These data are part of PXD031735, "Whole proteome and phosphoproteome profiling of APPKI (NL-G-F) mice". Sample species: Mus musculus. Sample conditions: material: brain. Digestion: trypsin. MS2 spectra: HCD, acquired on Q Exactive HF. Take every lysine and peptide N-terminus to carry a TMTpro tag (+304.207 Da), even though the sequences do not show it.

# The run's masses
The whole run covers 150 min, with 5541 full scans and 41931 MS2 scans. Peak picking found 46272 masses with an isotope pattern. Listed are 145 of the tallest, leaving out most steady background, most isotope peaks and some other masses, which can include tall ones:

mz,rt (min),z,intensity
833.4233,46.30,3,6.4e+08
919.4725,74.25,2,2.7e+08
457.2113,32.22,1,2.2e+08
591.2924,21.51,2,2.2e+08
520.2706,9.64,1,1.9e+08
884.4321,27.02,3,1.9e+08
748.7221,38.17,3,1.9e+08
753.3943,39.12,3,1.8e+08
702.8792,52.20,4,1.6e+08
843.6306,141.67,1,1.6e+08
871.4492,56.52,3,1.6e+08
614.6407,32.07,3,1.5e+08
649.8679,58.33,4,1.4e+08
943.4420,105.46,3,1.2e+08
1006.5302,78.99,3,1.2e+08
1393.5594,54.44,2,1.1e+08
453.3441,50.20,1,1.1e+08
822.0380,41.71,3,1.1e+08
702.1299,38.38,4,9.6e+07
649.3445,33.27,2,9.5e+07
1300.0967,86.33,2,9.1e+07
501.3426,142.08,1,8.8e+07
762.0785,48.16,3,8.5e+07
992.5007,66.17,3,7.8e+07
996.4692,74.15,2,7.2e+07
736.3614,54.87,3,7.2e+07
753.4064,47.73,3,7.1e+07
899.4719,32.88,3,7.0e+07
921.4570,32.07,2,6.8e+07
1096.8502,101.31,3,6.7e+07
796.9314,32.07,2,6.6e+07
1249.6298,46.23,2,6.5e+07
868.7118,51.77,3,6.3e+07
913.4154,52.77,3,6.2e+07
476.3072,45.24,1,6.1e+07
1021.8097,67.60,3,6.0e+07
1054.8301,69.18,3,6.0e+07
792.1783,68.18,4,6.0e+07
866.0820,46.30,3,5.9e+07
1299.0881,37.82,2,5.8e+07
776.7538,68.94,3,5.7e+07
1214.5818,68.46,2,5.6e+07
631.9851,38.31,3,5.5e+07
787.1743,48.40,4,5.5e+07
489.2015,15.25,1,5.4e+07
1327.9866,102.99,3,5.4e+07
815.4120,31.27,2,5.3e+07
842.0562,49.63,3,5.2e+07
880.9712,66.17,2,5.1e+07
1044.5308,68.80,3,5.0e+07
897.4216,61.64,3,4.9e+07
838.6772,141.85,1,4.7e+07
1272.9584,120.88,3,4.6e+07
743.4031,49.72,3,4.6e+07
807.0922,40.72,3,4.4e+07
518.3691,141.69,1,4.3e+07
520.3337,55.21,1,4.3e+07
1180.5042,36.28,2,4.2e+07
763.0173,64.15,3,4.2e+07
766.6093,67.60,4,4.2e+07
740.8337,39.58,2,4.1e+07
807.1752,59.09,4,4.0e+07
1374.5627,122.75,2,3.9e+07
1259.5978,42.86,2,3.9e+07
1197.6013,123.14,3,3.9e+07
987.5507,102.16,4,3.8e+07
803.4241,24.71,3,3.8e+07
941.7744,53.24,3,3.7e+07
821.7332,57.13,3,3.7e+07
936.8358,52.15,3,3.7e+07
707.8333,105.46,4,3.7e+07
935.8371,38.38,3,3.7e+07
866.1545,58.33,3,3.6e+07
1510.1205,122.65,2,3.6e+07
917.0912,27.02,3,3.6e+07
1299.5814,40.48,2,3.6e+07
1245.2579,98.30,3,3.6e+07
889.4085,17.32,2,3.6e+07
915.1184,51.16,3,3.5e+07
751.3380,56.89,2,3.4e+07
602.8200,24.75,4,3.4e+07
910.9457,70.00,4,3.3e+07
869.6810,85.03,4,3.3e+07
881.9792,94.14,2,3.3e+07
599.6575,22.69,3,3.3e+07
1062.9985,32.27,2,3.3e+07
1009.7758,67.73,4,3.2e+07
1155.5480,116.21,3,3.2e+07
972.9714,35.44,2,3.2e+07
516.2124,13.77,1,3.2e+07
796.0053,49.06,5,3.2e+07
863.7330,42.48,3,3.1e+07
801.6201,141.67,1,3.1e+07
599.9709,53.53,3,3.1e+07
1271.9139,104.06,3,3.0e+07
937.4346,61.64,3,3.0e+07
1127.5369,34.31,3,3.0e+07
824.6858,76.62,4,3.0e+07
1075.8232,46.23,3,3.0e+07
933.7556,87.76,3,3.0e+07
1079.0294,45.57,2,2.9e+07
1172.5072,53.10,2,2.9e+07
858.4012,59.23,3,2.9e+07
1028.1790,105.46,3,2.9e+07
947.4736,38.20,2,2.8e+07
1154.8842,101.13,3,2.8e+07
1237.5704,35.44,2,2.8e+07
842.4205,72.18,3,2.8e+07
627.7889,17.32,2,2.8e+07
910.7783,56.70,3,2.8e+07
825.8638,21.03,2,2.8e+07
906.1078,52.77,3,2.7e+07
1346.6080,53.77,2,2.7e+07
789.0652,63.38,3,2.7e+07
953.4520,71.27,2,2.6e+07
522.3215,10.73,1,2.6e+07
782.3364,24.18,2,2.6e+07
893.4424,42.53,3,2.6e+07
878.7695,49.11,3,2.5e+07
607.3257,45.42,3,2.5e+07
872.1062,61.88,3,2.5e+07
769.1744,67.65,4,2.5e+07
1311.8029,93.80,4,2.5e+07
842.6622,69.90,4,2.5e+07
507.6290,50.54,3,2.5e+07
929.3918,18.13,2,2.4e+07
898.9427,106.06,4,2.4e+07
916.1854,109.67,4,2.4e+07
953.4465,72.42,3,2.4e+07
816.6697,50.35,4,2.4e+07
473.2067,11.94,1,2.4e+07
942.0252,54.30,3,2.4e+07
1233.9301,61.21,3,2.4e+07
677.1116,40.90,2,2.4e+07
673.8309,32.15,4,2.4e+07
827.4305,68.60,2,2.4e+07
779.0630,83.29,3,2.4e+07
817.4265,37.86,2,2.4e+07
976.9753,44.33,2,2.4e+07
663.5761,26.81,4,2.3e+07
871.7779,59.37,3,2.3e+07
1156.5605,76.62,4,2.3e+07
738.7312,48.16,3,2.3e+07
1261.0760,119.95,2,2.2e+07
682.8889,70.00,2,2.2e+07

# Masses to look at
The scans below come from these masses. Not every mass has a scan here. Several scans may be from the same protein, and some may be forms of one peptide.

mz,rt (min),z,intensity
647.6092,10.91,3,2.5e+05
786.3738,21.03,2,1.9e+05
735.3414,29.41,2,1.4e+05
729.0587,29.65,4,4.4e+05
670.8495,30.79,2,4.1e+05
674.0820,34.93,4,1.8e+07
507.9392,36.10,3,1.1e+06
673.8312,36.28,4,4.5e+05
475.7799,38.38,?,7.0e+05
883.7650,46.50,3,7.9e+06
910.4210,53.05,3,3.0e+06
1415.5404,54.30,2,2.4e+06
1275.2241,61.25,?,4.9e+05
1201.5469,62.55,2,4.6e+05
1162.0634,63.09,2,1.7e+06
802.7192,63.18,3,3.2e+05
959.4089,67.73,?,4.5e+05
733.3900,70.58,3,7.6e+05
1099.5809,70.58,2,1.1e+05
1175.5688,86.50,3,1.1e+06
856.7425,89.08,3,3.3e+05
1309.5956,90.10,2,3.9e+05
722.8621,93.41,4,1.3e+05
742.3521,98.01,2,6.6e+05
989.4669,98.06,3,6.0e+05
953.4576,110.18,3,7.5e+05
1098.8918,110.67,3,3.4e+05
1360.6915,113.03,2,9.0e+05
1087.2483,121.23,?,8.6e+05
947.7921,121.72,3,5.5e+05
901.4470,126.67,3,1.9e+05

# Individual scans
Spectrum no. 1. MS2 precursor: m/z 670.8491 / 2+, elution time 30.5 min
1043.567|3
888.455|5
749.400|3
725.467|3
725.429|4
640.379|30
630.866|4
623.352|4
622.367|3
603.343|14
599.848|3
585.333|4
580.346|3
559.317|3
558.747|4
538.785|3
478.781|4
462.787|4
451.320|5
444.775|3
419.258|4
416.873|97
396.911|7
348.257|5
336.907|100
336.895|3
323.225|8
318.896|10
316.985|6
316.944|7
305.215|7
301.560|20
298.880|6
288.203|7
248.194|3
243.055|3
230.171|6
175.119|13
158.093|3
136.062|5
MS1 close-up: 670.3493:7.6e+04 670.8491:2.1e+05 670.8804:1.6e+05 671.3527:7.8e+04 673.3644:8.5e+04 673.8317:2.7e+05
Top candidate: NTT[+79.9663]PPSLAR 80%; NT[+79.9663]TPPSLAR 10%
Protein: Zinc finger C2HC domain-containing protein 1A (Zc2hc1a, Q8BJH1)
Assignments (top candidate): 158.093: y1-17 | 175.119: y1 | 305.215: whole tag | 419.258: b1 | 603.343: b3-98 | 622.367: y6-18 | 623.352: y6-17 | 640.379: y6

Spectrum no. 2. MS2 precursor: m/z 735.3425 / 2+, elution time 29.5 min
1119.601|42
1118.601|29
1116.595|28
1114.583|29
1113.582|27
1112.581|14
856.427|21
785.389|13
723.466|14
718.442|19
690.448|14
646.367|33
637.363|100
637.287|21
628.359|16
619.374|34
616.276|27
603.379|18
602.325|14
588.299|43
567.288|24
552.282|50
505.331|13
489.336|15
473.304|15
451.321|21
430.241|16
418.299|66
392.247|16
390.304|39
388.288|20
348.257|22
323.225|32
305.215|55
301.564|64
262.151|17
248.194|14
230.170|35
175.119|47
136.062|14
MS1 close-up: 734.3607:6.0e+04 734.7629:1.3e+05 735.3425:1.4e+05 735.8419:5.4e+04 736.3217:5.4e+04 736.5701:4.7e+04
Top candidate: LANS[+79.9663]TAS[+79.9663]VSR 75%; LANS[+79.9663]TASVS[+79.9663]R 15%; LANS[+79.9663]T[+79.9663]ASVSR 5%
Protein: A-type voltage-gated potassium channel KCND1 (Kcnd1, Q03719)
Assignments (top candidate): 175.119: y1 | 262.151: y2 | 305.215: whole tag | 390.304: a1 | 418.299: b1 | 430.241: y4-98 | 489.336: b2 | 602.325: y6-98 | 603.379: b3

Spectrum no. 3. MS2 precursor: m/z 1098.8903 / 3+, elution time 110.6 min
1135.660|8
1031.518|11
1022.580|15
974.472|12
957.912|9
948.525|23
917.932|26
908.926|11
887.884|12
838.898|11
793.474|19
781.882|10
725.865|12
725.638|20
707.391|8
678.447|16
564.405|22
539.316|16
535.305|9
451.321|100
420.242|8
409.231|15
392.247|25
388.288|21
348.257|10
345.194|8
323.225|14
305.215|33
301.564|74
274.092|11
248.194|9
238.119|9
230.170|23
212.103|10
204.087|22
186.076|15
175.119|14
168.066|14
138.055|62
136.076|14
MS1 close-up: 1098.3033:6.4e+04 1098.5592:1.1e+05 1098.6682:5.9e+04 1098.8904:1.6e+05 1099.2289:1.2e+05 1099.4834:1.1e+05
Top candidate: SFPSRS[+79.9663]PSQGDEDSALILTQDNLK at M+1 75%; SFPS[+79.9663]RSPSQGDEDSALILTQDNLK at M+1 15%; SFPSRSPS[+79.9663]QGDEDSALILTQDNLK at M+1 5%
Protein: Phosphatidylinositol-3-phosphate phosphatase MTMR7 (Mtmr7, Q9Z2C9)
Assignments (top candidate): 305.215: whole tag | 392.247: b1 | 451.321: y1 | 539.316: b2 | 564.405: y2 | 678.447: y3 | 793.474: y4 | 838.898: b13-98^2+ | 887.884: b13^2+ | 917.932: b15-98^2+ | 948.525: b6-98 | 957.912: b15-18^2+ | 974.472: b16-98^2+ | 1022.580: y6 | 1135.660: y7

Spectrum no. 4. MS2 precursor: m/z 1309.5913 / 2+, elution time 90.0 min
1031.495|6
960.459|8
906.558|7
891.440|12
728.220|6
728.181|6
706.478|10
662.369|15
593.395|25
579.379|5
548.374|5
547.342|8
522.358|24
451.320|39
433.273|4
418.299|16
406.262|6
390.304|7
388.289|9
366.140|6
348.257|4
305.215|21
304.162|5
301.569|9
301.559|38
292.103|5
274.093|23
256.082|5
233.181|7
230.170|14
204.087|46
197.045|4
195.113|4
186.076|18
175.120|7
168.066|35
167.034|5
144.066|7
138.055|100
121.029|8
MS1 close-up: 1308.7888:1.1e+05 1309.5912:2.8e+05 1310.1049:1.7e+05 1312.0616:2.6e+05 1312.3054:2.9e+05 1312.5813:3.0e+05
Top candidate: LEDNDS[+79.9663]ATS[+79.9663]EADAEIAAK 60%; LEDNDS[+79.9663]AT[+79.9663]SEADAEIAAK 25%; LEDNDSAT[+79.9663]S[+79.9663]EADAEIAAK 10%
Protein: Centrosomal protein of 41 kDa (Cep41, Q99NF3)
Assignments (top candidate): 305.215: whole tag | 390.304: a1 | 418.299: b1 | 451.320: y1 | 522.358: y2 | 547.342: b2 | 593.395: y3 | 662.369: b3 | 706.478: y4 | 891.440: b5 | 906.558: y6 | 960.459: b6-98 | 1031.495: b7-98

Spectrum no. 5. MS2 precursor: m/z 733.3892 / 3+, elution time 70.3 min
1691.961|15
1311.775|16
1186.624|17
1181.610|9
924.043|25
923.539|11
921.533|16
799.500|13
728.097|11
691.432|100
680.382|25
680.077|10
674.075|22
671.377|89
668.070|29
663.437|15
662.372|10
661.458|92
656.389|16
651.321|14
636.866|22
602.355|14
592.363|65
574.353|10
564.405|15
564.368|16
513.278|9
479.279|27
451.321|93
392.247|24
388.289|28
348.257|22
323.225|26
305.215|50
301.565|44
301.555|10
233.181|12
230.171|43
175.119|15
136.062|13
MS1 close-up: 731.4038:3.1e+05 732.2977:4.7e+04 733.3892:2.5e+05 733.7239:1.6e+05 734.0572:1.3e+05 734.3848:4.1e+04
Top candidate: SSLVPSTARS[+79.9663]S[+79.9663]PIK 90%; SSLVPS[+79.9663]TARSS[+79.9663]PIK 5%
Protein: Serine/arginine repetitive matrix protein 4 (Srrm4, Q8BKA3)
Assignments (top candidate): 305.215: whole tag | 392.247: b1 | 451.321: y1 | 479.279: b2 | 513.278: internal PSTAR | 564.368: a3 | 564.405: y2 | 574.353: b3-18 | 592.363: b3 | 602.355: b9^2+ | 636.866: b10-98^2+ | 661.458: y3 | 663.437: a4 | 691.432: b4

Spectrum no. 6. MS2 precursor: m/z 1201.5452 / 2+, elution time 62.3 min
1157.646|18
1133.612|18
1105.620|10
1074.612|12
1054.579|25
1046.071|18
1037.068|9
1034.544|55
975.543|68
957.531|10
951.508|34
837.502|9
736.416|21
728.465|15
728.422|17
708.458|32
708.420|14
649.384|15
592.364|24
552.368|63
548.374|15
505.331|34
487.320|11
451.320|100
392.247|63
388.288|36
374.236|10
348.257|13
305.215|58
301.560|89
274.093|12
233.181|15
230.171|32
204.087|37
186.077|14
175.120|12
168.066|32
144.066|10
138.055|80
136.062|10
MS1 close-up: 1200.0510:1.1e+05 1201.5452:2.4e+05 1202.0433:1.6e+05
Top candidate: SLSGSTNT[+79.9663]VS[+79.9663]S[+79.9663]EGVTK 90%; SLSGST[+79.9663]NTVS[+79.9663]S[+79.9663]EGVTK 5%
Protein: Syntaxin-binding protein 5-like (Stxbp5l, Q5DQR4)
Assignments (top candidate): 305.215: whole tag | 392.247: b1 | 451.320: y1 | 487.320: b2-18 | 505.331: b2 | 552.368: y2 | 592.364: b3 | 649.384: b4 | 708.420: a5 | 708.458: y4 | 736.416: b5 | 837.502: y5 | 951.508: b7 | 1034.544: b8-98 | 1133.612: b9-98

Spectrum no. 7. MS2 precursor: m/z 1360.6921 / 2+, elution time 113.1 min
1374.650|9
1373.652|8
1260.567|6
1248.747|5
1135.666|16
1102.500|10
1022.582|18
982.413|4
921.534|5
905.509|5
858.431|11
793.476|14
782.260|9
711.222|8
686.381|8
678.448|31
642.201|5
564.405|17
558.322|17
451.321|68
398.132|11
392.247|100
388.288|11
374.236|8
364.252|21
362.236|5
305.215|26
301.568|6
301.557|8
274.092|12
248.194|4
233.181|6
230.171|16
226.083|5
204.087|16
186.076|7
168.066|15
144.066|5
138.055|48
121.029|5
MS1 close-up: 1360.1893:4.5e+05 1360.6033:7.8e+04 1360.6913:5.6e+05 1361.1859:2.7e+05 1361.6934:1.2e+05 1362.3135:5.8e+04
Top candidate: SPS[+79.9663]QGDEDSALILTQDNLK at M+1 80%; S[+79.9663]PSQGDEDSALILTQDNLK at M+1 20%
Protein: Phosphatidylinositol-3-phosphate phosphatase MTMR7 (Mtmr7, Q9Z2C9)
Assignments (top candidate): 305.215: whole tag | 364.252: a1 | 392.247: b1 | 451.321: y1 | 558.322: b3-98 | 564.405: y2 | 678.448: y3 | 686.381: b4-98 | 793.476: y4 | 858.431: b6-98 | 921.534: y5 | 1022.582: y6 | 1102.500: b8-98 | 1135.666: y7 | 1248.747: y8 | 1260.567: b10-98 | 1373.652: b11-98 | 1374.650: b11-98 isotope

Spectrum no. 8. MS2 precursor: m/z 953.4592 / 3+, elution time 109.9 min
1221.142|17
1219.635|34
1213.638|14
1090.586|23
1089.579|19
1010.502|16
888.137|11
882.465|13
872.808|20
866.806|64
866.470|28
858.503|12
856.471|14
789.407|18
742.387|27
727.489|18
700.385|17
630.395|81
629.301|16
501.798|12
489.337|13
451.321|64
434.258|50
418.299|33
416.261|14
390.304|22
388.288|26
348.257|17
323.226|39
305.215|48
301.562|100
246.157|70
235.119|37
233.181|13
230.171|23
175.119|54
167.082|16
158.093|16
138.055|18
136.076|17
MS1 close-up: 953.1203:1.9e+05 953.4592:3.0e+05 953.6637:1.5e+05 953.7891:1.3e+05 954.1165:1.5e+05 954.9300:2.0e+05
Top candidate: LANS[+79.9663]TASVS[+79.9663]RGSM[+15.9949]QELDTLAGLR at M+1 20%; LANS[+79.9663]TAS[+79.9663]VSRGSM[+15.9949]QELDTLAGLR at M+1 15%; LANS[+79.9663]T[+79.9663]ASVSRGSM[+15.9949]QELDTLAGLR at M+1 15%; LANS[+79.9663]TASVSRGS[+79.9663]M[+15.9949]QELDTLAGLR at M+1 15%; something unlisted 35%
Protein: A-type voltage-gated potassium channel KCND1 (Kcnd1, Q03719), if the peptide is right
Assignments (top candidate): 158.093: y1-17 | 175.119: y1 | 305.215: whole tag | 390.304: a1 | 416.261: y4 | 418.299: b1 | 489.337: b2 | 630.395: y6 | 858.503: y8

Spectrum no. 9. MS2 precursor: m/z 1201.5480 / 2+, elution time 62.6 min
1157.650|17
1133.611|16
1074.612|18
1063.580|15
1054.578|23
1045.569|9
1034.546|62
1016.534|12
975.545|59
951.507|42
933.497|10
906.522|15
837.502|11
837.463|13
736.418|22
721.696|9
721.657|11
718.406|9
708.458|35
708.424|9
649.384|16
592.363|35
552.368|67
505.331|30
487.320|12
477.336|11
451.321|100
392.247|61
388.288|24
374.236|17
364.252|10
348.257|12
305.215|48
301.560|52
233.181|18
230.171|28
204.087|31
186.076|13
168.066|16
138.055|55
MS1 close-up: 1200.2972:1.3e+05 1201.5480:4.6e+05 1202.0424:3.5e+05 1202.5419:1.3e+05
Same precursor as scan 6 and at about the same time. Shared peaks include that scan's b3, b4, b5, b7, y1, y2, y4 and y5.
Top candidate: SLSGSTNT[+79.9663]VS[+79.9663]S[+79.9663]EGVTK 98%
Protein: Syntaxin-binding protein 5-like (Stxbp5l, Q5DQR4)
Assignments: 305.215: whole tag | 364.252: a1 | 392.247: b1 | 451.321: y1 | 477.336: a2 | 487.320: b2-18 | 505.331: b2 | 552.368: y2 | 592.363: b3 | 649.384: b4 | 708.424: a5 | 708.458: y4 | 718.406: b5-18 | 736.418: b5 | 837.463: b6 | 837.502: y5 | 906.522: y6-98 | 933.497: b7-18 | 951.507: b7 | 1034.546: b8-98 | 1133.611: b9-98

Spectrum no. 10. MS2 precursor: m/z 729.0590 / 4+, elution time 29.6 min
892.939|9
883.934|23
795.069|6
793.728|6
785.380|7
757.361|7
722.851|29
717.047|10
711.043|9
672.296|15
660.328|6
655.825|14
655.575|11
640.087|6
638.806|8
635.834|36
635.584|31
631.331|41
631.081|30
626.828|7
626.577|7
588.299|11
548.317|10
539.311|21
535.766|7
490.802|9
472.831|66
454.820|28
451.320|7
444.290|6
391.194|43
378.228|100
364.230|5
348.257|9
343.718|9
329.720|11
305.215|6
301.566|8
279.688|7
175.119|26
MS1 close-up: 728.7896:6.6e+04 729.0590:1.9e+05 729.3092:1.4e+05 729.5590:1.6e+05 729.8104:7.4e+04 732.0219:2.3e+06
Top candidate: RPQS[+79.9663]PGVS[+79.9663]PAHS[+79.9663]ERLPS[+79.9663]DSER 85%; something unlisted 15%
Protein: Msx2-interacting protein (Spen, Q62504)
Assignments: 175.119: y1 | 279.688: b2^2+ | 305.215: whole tag | 343.718: b3^2+ | 378.228: b4-98^2+ | 391.194: y3 | 535.766: y9-98^2+ | 588.299: b8-98^2+ | 672.296: y6-98 | 785.380: y7-98

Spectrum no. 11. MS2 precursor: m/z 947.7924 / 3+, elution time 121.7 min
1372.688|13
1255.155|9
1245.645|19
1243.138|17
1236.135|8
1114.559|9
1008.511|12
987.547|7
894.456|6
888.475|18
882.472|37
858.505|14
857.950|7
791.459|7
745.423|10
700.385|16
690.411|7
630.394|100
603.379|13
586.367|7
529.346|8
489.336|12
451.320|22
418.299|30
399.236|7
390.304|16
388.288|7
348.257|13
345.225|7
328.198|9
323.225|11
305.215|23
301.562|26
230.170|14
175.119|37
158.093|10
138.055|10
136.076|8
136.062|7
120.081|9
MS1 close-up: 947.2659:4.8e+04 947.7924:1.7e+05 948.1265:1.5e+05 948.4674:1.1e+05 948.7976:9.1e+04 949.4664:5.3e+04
Top candidate: LANSTAS[+79.9663]VSRGS[+79.9663]MQELDTLAGLR 80%; LANSTAS[+79.9663]VS[+79.9663]RGSMQELDTLAGLR 10%
Protein: A-type voltage-gated potassium channel KCND1 (Kcnd1, Q03719)
Assignments (top candidate): 158.093: y1-17 | 175.119: y1 | 305.215: whole tag | 328.198: y3-17 | 345.225: y3 | 390.304: a1 | 399.236: y4-17 | 418.299: b1 | 489.336: b2 | 529.346: y5 | 603.379: b3 | 630.394: y6 | 690.411: b4 | 745.423: y7 | 791.459: b5 | 857.950: y16-98^2+ | 858.505: y8 | 987.547: y9 | 1372.688: y13-98

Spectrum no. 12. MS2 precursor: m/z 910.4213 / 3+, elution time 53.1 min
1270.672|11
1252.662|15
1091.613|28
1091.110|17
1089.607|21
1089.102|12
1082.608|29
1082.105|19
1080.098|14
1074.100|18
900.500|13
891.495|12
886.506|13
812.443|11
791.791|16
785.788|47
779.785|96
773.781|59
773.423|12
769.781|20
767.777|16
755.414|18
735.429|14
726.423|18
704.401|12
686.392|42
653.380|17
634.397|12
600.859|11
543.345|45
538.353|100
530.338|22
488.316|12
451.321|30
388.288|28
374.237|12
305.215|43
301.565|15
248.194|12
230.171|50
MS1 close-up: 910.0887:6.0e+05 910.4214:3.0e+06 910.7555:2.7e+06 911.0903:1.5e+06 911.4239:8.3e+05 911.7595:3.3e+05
Top candidate: S[+79.9663]RS[+79.9663]S[+79.9663]SISS[+79.9663]IDKDSK 20%; S[+79.9663]RS[+79.9663]S[+79.9663]SIS[+79.9663]SIDKDSK 15%; S[+79.9663]RS[+79.9663]SS[+79.9663]ISS[+79.9663]IDKDSK 10%; S[+79.9663]RSS[+79.9663]S[+79.9663]ISS[+79.9663]IDKDSK 10%; something unlisted 45%
Protein: Syntaxin-binding protein 5-like (Stxbp5l, Q5DQR4), if the peptide is right
Assignments (top candidate): 305.215: whole tag | 451.321: y1 | 530.338: b2-98 | 538.353: y2 | 543.345: y4^2+ | 600.859: y5^2+ | 653.380: y3 | 735.429: y8-98^2+

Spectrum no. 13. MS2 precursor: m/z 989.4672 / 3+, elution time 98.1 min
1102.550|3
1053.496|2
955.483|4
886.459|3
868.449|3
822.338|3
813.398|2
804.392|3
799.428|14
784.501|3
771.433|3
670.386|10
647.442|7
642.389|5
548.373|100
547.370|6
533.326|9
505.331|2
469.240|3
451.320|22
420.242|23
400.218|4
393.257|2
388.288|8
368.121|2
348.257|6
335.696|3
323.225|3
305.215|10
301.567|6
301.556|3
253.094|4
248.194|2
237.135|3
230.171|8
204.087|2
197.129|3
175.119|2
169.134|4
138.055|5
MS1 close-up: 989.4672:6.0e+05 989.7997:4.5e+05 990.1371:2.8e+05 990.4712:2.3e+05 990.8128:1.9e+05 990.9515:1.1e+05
Top candidate: DLHESS[+79.9663]FSLSGS[+79.9663]QIDDHVPK 25%; DLHESS[+79.9663]FS[+79.9663]LSGSQIDDHVPK 20%; DLHESS[+79.9663]FSLS[+79.9663]GSQIDDHVPK 20%; DLHESSFS[+79.9663]LSGS[+79.9663]QIDDHVPK 10%; something unlisted 25%
Protein: Dihydropyrimidinase-related protein 5 (Dpysl5, Q9EQF6), if the peptide is right
Assignments (top candidate): 169.134: internal VP-28 | 197.129: internal VP | 237.135: internal HV | 253.094: internal DH | 305.215: whole tag | 335.696: b3^2+ | 368.121: internal DDH | 400.218: b4^2+ | 420.242: b1 | 451.320: y1 | 505.331: a2 | 533.326: b2 | 548.373: y2 | 642.389: a3 | 647.442: y3 | 670.386: b3 | 771.433: a4 | 784.501: y4 | 799.428: b4 | 868.449: b5-18 | 886.459: b5 | 955.483: b6-98 | 1102.550: b7-98

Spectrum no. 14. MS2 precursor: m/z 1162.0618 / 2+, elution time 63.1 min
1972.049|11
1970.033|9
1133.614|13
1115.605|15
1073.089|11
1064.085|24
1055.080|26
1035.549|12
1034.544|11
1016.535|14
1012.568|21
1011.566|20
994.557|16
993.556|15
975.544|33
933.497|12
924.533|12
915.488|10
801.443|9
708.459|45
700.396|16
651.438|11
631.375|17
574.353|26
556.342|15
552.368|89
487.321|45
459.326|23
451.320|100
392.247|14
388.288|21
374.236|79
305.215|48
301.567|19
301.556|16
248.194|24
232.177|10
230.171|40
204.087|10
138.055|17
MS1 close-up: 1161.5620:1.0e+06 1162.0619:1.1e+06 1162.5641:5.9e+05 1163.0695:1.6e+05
Top candidate: S[+79.9663]LSGSTNTVS[+79.9663]SEGVTK at M+1 75%; SLS[+79.9663]GSTNTVS[+79.9663]SEGVTK at M+1 15%
Protein: Syntaxin-binding protein 5-like (Stxbp5l, Q5DQR4)
Assignments (top candidate): 305.215: whole tag | 451.320: y1 | 487.321: b2-98 | 552.368: y2 | 574.353: b3-98 | 631.375: b4-98 | 651.438: y3 | 708.459: y4 | 924.533: y6 | 933.497: b7-98 | 993.556: y7-98 | 994.557: y7-98 isotope | 1034.544: b8-98 | 1035.549: b8-98 isotope | 1133.614: b9-98

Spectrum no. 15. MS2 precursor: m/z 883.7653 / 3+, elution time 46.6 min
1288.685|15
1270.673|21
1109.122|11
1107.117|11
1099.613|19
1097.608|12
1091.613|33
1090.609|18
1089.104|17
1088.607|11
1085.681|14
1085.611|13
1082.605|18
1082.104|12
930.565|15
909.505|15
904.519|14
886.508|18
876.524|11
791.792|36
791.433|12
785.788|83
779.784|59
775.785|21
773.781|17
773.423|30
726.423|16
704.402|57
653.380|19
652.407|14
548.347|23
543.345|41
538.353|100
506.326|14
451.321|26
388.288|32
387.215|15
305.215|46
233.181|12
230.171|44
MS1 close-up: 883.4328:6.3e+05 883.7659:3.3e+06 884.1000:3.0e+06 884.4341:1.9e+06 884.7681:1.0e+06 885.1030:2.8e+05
Top candidate: SRSS[+79.9663]SIS[+79.9663]S[+79.9663]IDKDSK 50%; SRSSS[+79.9663]IS[+79.9663]S[+79.9663]IDKDSK 25%; SRS[+79.9663]SSIS[+79.9663]S[+79.9663]IDKDSK 20%
Protein: Syntaxin-binding protein 5-like (Stxbp5l, Q5DQR4)
Assignments (top candidate): 305.215: whole tag | 451.321: y1 | 538.353: y2 | 543.345: y4^2+ | 548.347: b2 | 653.380: y3 | 704.402: b4-98 | 791.433: b5-98 | 904.519: b6-98 | 1085.681: y4

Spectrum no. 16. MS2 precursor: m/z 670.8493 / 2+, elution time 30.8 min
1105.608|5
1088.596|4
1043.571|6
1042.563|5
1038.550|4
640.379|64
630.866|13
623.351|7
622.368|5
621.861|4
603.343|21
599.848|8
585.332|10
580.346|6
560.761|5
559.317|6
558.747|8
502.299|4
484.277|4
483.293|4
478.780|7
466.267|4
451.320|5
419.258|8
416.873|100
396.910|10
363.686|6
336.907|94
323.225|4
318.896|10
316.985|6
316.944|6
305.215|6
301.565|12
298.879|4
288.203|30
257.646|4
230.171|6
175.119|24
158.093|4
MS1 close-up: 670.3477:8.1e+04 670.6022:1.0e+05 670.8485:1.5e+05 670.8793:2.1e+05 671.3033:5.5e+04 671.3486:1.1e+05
Top candidate: NTT[+79.9663]PPSLAR 70%; NT[+79.9663]TPPSLAR 20%
Protein: Zinc finger C2HC domain-containing protein 1A (Zc2hc1a, Q8BJH1)
Assignments (top candidate): 158.093: y1-17 | 175.119: y1 | 305.215: whole tag | 419.258: b1 | 466.267: internal PPSLA | 502.299: b2-18 | 603.343: b3-98 | 621.861: precursor-98^2+ | 622.368: y6-18 | 623.351: y6-17 | 640.379: y6

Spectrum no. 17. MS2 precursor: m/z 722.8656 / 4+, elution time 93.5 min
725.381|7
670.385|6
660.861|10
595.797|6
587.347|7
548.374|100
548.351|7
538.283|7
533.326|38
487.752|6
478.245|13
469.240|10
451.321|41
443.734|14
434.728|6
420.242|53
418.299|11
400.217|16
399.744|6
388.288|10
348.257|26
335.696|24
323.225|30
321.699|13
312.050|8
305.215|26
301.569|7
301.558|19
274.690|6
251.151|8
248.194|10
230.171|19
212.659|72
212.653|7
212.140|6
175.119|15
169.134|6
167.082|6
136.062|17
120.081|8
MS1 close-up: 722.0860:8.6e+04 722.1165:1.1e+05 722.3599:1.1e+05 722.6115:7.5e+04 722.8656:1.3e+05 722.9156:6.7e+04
Top candidate: DLHESS[+79.9663]FSLSGSQIDDHVPK at M+2 45%; DLHES[+79.9663]SFSLSGSQIDDHVPK at M+2 35%; something unlisted 20%
Protein: Dihydropyrimidinase-related protein 5 (Dpysl5, Q9EQF6), if the peptide is right
Assignments (top candidate): 120.081: immonium F | 251.151: internal LH | 274.690: y2^2+ | 305.215: whole tag | 335.696: b3^2+ | 400.217: b4^2+ | 420.242: b1 | 434.728: b5-18^2+ | 443.734: b5^2+ | 451.321: y1 | 478.245: b6-98^2+ | 533.326: b2 | 548.374: y2 | 670.385: b3

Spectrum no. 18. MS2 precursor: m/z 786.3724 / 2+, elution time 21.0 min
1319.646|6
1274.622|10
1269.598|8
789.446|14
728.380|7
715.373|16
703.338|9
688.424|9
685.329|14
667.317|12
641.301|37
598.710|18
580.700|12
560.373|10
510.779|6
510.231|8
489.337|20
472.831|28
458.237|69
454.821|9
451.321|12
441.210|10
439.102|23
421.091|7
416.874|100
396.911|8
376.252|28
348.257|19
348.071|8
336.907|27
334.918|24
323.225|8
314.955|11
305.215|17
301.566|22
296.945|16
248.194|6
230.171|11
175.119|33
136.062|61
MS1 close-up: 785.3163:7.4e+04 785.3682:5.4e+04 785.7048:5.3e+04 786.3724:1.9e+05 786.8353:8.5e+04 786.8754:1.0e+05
Top candidate: ALANDGTS[+79.9663]PGER 90%; ALANDGT[+79.9663]SPGER 10%
Protein: SH2B adapter protein 1 (Sh2b1, Q91ZM2)
Assignments (top candidate): 175.119: y1 | 305.215: whole tag | 348.257: a1 | 376.252: b1 | 441.210: y4-17 | 458.237: y4 | 489.337: b2 | 560.373: b3 | 685.329: y7-98 | 789.446: b5

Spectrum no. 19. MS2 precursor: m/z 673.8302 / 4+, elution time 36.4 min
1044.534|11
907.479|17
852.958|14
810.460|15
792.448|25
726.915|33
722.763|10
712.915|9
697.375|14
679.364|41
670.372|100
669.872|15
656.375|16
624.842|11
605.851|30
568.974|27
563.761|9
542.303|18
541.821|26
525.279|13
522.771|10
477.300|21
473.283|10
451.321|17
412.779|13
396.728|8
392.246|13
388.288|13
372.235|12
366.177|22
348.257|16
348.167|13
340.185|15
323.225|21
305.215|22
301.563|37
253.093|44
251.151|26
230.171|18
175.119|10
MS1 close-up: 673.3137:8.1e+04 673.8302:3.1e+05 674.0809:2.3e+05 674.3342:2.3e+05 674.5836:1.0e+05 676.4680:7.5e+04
Top candidate: unassigned

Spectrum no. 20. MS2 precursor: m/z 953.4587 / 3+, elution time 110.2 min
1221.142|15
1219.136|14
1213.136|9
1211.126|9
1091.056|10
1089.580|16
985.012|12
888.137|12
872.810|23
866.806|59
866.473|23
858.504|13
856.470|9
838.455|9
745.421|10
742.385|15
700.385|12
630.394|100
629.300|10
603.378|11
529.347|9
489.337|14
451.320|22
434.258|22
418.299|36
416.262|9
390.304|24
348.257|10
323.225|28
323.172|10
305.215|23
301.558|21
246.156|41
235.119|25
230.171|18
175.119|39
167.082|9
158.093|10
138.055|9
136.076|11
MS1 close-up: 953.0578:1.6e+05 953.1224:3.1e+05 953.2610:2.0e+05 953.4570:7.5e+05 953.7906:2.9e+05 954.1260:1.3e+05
Top candidate: LANS[+79.9663]TASVSRGS[+79.9663]M[+15.9949]QELDTLAGLR at M+1 20%; LANS[+79.9663]TASVS[+79.9663]RGSM[+15.9949]QELDTLAGLR at M+1 20%; LANS[+79.9663]TAS[+79.9663]VSRGSM[+15.9949]QELDTLAGLR at M+1 15%; LANS[+79.9663]T[+79.9663]ASVSRGSM[+15.9949]QELDTLAGLR at M+1 15%; something unlisted 30%
Protein: A-type voltage-gated potassium channel KCND1 (Kcnd1, Q03719), if the peptide is right
Assignments (top candidate): 158.093: y1-17 | 175.119: y1 | 305.215: whole tag | 390.304: a1 | 416.262: y4 | 418.299: b1 | 489.337: b2 | 529.347: y5 | 603.378: b3 | 630.394: y6 | 745.421: y7 | 858.504: y8

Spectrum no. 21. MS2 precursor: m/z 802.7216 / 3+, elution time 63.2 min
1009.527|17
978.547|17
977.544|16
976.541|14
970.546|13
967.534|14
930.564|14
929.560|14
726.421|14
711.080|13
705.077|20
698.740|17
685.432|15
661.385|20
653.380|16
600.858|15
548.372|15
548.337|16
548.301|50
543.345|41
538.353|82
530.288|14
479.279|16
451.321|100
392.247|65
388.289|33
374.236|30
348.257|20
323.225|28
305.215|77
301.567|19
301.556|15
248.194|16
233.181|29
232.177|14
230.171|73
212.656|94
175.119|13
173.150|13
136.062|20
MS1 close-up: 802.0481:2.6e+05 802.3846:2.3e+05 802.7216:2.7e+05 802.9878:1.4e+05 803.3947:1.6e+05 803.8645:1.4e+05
Top candidate: SSS[+79.9663]IS[+79.9663]S[+79.9663]IDKDSK 95%
Protein: Syntaxin-binding protein 5-like (Stxbp5l, Q5DQR4)
Assignments: 305.215: whole tag | 392.247: b1 | 451.321: y1 | 479.279: b2 | 538.353: y2 | 543.345: y4^2+ | 548.301: b3-98 | 600.858: y5^2+ | 653.380: y3 | 661.385: b4-98

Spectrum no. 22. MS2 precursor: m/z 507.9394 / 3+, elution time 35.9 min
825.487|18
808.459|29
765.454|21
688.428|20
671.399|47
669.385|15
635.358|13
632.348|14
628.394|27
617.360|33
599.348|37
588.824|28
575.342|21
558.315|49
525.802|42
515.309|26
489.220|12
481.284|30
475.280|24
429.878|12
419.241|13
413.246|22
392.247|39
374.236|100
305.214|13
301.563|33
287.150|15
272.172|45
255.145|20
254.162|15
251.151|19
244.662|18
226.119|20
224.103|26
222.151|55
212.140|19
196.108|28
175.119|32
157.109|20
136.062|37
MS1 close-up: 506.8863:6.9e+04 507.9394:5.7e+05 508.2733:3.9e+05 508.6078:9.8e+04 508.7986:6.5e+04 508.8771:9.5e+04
Top candidate: S[+79.9663]PQHLFRPR 99%
Protein: Adenylate cyclase type 2 (Adcy2, Q80TL1)
Assignments: 157.109: y1-18 | 175.119: y1 | 254.162: y2-18 | 255.145: y2-17 | 272.172: y2 | 305.214: whole tag | 413.246: y6^2+ | 475.280: precursor-98^3+ | 525.802: y8^2+ | 558.315: y4-17 | 575.342: y4 | 599.348: b3-98 | 671.399: y5-17 | 688.428: y5 | 808.459: y6-17 | 825.487: y6

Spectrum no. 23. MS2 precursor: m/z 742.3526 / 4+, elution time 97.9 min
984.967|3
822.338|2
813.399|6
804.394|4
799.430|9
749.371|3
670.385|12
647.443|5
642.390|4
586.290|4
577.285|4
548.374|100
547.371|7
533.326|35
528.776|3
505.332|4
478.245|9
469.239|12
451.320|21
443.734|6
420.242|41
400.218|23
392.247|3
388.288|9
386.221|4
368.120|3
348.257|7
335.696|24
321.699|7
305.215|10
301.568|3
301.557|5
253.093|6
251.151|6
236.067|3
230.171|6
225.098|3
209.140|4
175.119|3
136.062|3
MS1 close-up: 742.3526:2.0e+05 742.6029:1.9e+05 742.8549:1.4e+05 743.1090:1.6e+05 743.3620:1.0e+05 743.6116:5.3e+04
Top candidate: DLHESS[+79.9663]FSLS[+79.9663]GSQIDDHVPK 25%; DLHESS[+79.9663]FSLSGS[+79.9663]QIDDHVPK 25%; DLHESS[+79.9663]FS[+79.9663]LSGSQIDDHVPK 20%; something unlisted 30%
Protein: Dihydropyrimidinase-related protein 5 (Dpysl5, Q9EQF6), if the peptide is right
Assignments (top candidate): 225.098: internal DH-28 | 251.151: internal LH | 253.093: internal DH | 305.215: whole tag | 335.696: b3^2+ | 368.120: internal SLS[+79.9663] | 392.247: a1 | 400.218: b4^2+ | 420.242: b1 | 443.734: b5^2+ | 451.320: y1 | 478.245: b6-98^2+ | 505.332: a2 | 533.326: b2 | 548.374: y2 | 642.390: a3 | 647.443: y3 | 670.385: b3 | 799.430: b4

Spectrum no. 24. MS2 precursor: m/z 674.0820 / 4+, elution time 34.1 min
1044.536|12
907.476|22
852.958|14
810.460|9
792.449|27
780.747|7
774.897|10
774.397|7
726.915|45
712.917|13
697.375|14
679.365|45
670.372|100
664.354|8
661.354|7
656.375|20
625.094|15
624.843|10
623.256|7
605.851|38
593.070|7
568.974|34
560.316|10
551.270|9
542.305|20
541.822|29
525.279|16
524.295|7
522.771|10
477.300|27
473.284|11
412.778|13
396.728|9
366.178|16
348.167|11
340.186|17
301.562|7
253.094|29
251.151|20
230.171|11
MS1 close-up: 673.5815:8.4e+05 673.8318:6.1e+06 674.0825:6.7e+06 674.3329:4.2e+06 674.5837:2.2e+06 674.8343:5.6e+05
Top candidate: no peptide assigned

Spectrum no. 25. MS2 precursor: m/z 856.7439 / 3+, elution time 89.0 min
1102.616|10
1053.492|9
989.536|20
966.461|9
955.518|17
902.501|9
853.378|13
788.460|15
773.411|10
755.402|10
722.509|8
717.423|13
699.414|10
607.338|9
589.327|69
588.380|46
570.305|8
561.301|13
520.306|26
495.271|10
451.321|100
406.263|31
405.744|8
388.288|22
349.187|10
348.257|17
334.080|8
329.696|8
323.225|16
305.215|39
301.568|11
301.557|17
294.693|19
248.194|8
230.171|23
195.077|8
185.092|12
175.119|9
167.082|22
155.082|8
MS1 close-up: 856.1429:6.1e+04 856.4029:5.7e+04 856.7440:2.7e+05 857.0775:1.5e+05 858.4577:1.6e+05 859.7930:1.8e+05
Top candidate: TNS[+79.9663]PSIS[+79.9663]PSMLSNAEHK 70%; TNSPS[+79.9663]IS[+79.9663]PSMLSNAEHK 15%; TNS[+79.9663]PS[+79.9663]ISPSMLSNAEHK 10%
Protein: Ataxin-2 (Atxn2, O70305)
Assignments (top candidate): 167.082: internal PS-18 | 185.092: internal PS | 294.693: y2^2+ | 305.215: whole tag | 406.263: b1 | 451.321: y1 | 495.271: y6^2+ | 520.306: b2 | 588.380: y2 | 589.327: b3-98 | 699.414: y3-18 | 717.423: y3 | 773.411: b5-98 | 788.460: y4 | 853.378: b5-18 | 902.501: y5 | 966.461: b6-18 | 989.536: y6 | 1053.492: b7-98 | 1102.616: y7

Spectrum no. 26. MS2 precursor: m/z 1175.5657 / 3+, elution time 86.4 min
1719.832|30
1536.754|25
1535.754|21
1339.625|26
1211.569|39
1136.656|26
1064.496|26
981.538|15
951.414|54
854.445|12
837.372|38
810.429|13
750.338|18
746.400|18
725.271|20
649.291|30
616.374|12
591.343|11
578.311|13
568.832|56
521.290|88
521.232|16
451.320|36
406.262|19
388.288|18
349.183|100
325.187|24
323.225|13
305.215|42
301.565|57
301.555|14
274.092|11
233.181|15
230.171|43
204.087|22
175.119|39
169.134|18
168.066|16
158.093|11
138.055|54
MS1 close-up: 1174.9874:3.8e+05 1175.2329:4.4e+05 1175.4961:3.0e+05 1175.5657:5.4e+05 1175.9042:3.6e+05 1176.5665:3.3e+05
Top candidate: TN[+0.9840]GKGSPEEQS[+79.9663]PSPVQFINSTGAGDSSR at M+1 90%
Protein: Centrosomal protein of 41 kDa (Cep41, Q99NF3)
Assignments: 158.093: y1-17 | 175.119: y1 | 305.215: whole tag | 325.187: internal PVQ | 349.183: y3 | 406.262: b1 | 521.232: y5 | 521.290: b2 | 568.832: b6-18^2+ | 578.311: b3 | 649.291: y7 | 746.400: b9-18^2+ | 750.338: y8 | 810.429: b10-18^2+ | 837.372: y9 | 951.414: y10 | 1064.496: y11 | 1136.656: b6-18 | 1211.569: y12 | 1339.625: y13 | 1535.754: y15 | 1536.754: y15 isotope | 1719.832: y17

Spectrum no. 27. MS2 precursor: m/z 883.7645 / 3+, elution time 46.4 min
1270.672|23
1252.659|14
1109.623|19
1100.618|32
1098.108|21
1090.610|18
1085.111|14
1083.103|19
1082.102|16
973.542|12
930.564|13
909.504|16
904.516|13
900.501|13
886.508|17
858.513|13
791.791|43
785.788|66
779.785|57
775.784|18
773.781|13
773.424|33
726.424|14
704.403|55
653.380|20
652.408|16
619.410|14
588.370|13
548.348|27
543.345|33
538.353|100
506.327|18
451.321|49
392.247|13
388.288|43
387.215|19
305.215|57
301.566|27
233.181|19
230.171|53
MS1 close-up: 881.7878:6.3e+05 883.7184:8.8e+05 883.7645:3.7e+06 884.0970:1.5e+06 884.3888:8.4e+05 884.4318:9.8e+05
Top candidate: SRSS[+79.9663]SIS[+79.9663]S[+79.9663]IDKDSK 45%; SRS[+79.9663]SSIS[+79.9663]S[+79.9663]IDKDSK 20%; SRSSS[+79.9663]IS[+79.9663]S[+79.9663]IDKDSK 15%; SRSS[+79.9663]S[+79.9663]ISS[+79.9663]IDKDSK 5%; something unlisted 15%
Protein: Syntaxin-binding protein 5-like (Stxbp5l, Q5DQR4)
Assignments (top candidate): 305.215: whole tag | 392.247: b1 | 451.321: y1 | 538.353: y2 | 543.345: y4^2+ | 548.348: b2 | 653.380: y3 | 704.403: b4-98 | 904.516: b6-98

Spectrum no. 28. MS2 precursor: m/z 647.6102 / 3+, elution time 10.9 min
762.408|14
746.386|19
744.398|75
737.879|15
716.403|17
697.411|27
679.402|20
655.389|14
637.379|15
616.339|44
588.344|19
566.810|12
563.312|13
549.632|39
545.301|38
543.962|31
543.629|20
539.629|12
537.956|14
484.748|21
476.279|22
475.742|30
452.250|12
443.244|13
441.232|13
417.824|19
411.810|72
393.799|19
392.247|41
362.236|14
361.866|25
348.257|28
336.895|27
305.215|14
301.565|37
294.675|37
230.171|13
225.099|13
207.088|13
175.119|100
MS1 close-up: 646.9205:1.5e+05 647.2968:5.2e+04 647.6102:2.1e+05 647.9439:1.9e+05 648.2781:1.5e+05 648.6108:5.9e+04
Top candidate: GNS[+79.9663]AQHS[+79.9663]PSS[+79.9663]LRR 50%; GNS[+79.9663]AQHS[+79.9663]PS[+79.9663]SLRR 40%
Protein: Endonuclease/exonuclease/phosphatase family domain-containing protein 1 (Eepd1, Q3TGW2)
Assignments (top candidate): 175.119: y1 | 305.215: whole tag | 362.236: b1 | 441.232: b6-98^2+ | 476.279: b2 | 545.301: b3-98 | 616.339: b4-98 | 697.411: y6-98 | 744.398: b5-98

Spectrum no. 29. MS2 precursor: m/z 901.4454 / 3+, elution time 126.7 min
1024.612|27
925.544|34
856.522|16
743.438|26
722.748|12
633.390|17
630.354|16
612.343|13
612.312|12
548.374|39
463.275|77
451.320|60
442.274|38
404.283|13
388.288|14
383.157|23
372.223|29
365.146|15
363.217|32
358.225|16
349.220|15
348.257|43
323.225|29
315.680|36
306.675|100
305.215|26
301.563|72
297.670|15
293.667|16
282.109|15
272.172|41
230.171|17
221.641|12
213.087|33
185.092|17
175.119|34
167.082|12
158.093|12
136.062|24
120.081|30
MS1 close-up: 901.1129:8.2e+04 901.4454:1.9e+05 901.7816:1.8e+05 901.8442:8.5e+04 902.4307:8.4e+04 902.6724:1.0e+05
Top candidate: HSTLLS[+79.9663]VPDSTLASMFSPSSPR at M+1 45%; HSTLLSVPDSTLASMFSPSS[+79.9663]PR at M+1 15%; HSTLLSVPDSTLASMFS[+79.9663]PSSPR at M+1 10%; something unlisted 30%
Protein: BTB/POZ domain-containing protein KCTD8 (Kctd8, Q50H33), if the peptide is right
Assignments (top candidate): 120.081: immonium F | 158.093: y1-17 | 167.082: internal SP-18 | 175.119: y1 | 185.092: internal SP | 213.087: internal PD | 221.641: b1^2+ | 272.172: y2 | 305.215: whole tag | 306.675: b3-18^2+ | 315.680: b3^2+ | 363.217: b4-18^2+ | 372.223: b4^2+ | 442.274: b1 | 463.275: b6-98^2+ | 612.312: y6-18 | 612.343: b3-18 | 630.354: b3 | 743.438: b4 | 856.522: b5 | 925.544: b6-98 | 1024.612: b7-98

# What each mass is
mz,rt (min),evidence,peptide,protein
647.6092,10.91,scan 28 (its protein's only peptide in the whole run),GNS[+79.9663]AQHS[+79.9663]PSS[+79.9663]LRR (site uncertain),Eepd1 (rests on one peptide)
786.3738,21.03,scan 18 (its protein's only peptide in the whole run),ALANDGTS[+79.9663]PGER (site uncertain),Sh2b1 (rests on one peptide)
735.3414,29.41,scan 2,LANS[+79.9663]TAS[+79.9663]VSR (site uncertain),Kcnd1
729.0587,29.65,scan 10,RPQS[+79.9663]PGVS[+79.9663]PAHS[+79.9663]ERLPS[+79.9663]DSER,Spen
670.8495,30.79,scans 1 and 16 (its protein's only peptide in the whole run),NTT[+79.9663]PPSLAR (site uncertain),Zc2hc1a (rests on one peptide)
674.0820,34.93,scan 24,no label,-
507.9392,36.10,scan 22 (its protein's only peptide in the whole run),S[+79.9663]PQHLFRPR,Adcy2 (rests on one peptide)
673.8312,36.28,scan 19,no label,-
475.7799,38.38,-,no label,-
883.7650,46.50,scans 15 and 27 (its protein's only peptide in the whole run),SRSS[+79.9663]SIS[+79.9663]S[+79.9663]IDKDSK (site uncertain),Stxbp5l (rests on one peptide)
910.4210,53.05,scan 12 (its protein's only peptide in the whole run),S[+79.9663]RS[+79.9663]S[+79.9663]SISS[+79.9663]IDKDSK (only a guess),"Stxbp5l, if the peptide is right (rests on one peptide)"
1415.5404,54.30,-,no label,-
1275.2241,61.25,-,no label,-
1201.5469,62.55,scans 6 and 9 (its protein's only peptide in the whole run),SLSGSTNT[+79.9663]VS[+79.9663]S[+79.9663]EGVTK,Stxbp5l (rests on one peptide)
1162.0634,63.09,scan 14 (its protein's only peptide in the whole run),S[+79.9663]LSGSTNTVS[+79.9663]SEGVTK at M+1 (site uncertain),Stxbp5l (rests on one peptide)
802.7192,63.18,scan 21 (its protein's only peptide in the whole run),SSS[+79.9663]IS[+79.9663]S[+79.9663]IDKDSK,Stxbp5l (rests on one peptide)
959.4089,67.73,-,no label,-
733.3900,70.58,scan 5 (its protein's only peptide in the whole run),SSLVPSTARS[+79.9663]S[+79.9663]PIK (site uncertain),Srrm4 (rests on one peptide)
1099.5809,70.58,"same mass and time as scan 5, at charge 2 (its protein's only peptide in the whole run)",SSLVPSTARS[+79.9663]S[+79.9663]PIK (site uncertain),Srrm4 (rests on one peptide)
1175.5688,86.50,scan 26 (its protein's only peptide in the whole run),TN[+0.9840]GKGSPEEQS[+79.9663]PSPVQFINSTGAGDSSR at M+1,Cep41 (rests on one peptide)
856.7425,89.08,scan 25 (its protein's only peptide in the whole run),TNS[+79.9663]PSIS[+79.9663]PSMLSNAEHK (site uncertain),Atxn2 (rests on one peptide)
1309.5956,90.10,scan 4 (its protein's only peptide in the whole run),LEDNDS[+79.9663]ATS[+79.9663]EADAEIAAK (site uncertain),Cep41 (rests on one peptide)
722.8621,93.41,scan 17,DLHESS[+79.9663]FSLSGSQIDDHVPK at M+2 (only a guess),"Dpysl5, if the peptide is right"
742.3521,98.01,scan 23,DLHESS[+79.9663]FSLS[+79.9663]GSQIDDHVPK (only a guess),"Dpysl5, if the peptide is right"
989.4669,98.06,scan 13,DLHESS[+79.9663]FSLSGS[+79.9663]QIDDHVPK (only a guess),"Dpysl5, if the peptide is right"
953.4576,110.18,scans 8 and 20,LANS[+79.9663]TASVSRGS[+79.9663]M[+15.9949]QELDTLAGLR at M+1 (only a guess),"Kcnd1, if the peptide is right"
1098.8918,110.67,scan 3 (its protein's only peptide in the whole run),SFPSRS[+79.9663]PSQGDEDSALILTQDNLK at M+1 (site uncertain),Mtmr7 (rests on one peptide)
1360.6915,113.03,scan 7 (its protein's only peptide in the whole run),SPS[+79.9663]QGDEDSALILTQDNLK at M+1 (site uncertain),Mtmr7 (rests on one peptide)
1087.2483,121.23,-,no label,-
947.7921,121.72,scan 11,LANSTAS[+79.9663]VSRGS[+79.9663]MQELDTLAGLR (site uncertain),Kcnd1
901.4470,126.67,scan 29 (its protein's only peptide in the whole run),HSTLLS[+79.9663]VPDSTLASMFSPSSPR at M+1 (only a guess),"Kctd8, if the peptide is right (rests on one peptide)"

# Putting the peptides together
- Scans 2 and 11: 2 peptides of A-type voltage-gated potassium channel KCND1 (Kcnd1, Q03719). These scans cover residues 544-566 of its 651 residues. Scans 8 and 20 may belong here too.
- Scans 3 and 7: 2 peptides of Phosphatidylinositol-3-phosphate phosphatase MTMR7 (Mtmr7, Q9Z2C9). These scans cover residues 588-611 of its 660 residues.
- Scans 4 and 26: 2 peptides of Centrosomal protein of 41 kDa (Cep41, Q99NF3). These scans cover residues 91-136 of its 373 residues.
- Scans 6, 9, 14, 15, 21 and 27: 3 peptides of Syntaxin-binding protein 5-like (Stxbp5l, Q5DQR4). These scans cover residues 588-603 and 815-828 of its 1185 residues. Scan 12 may belong here too.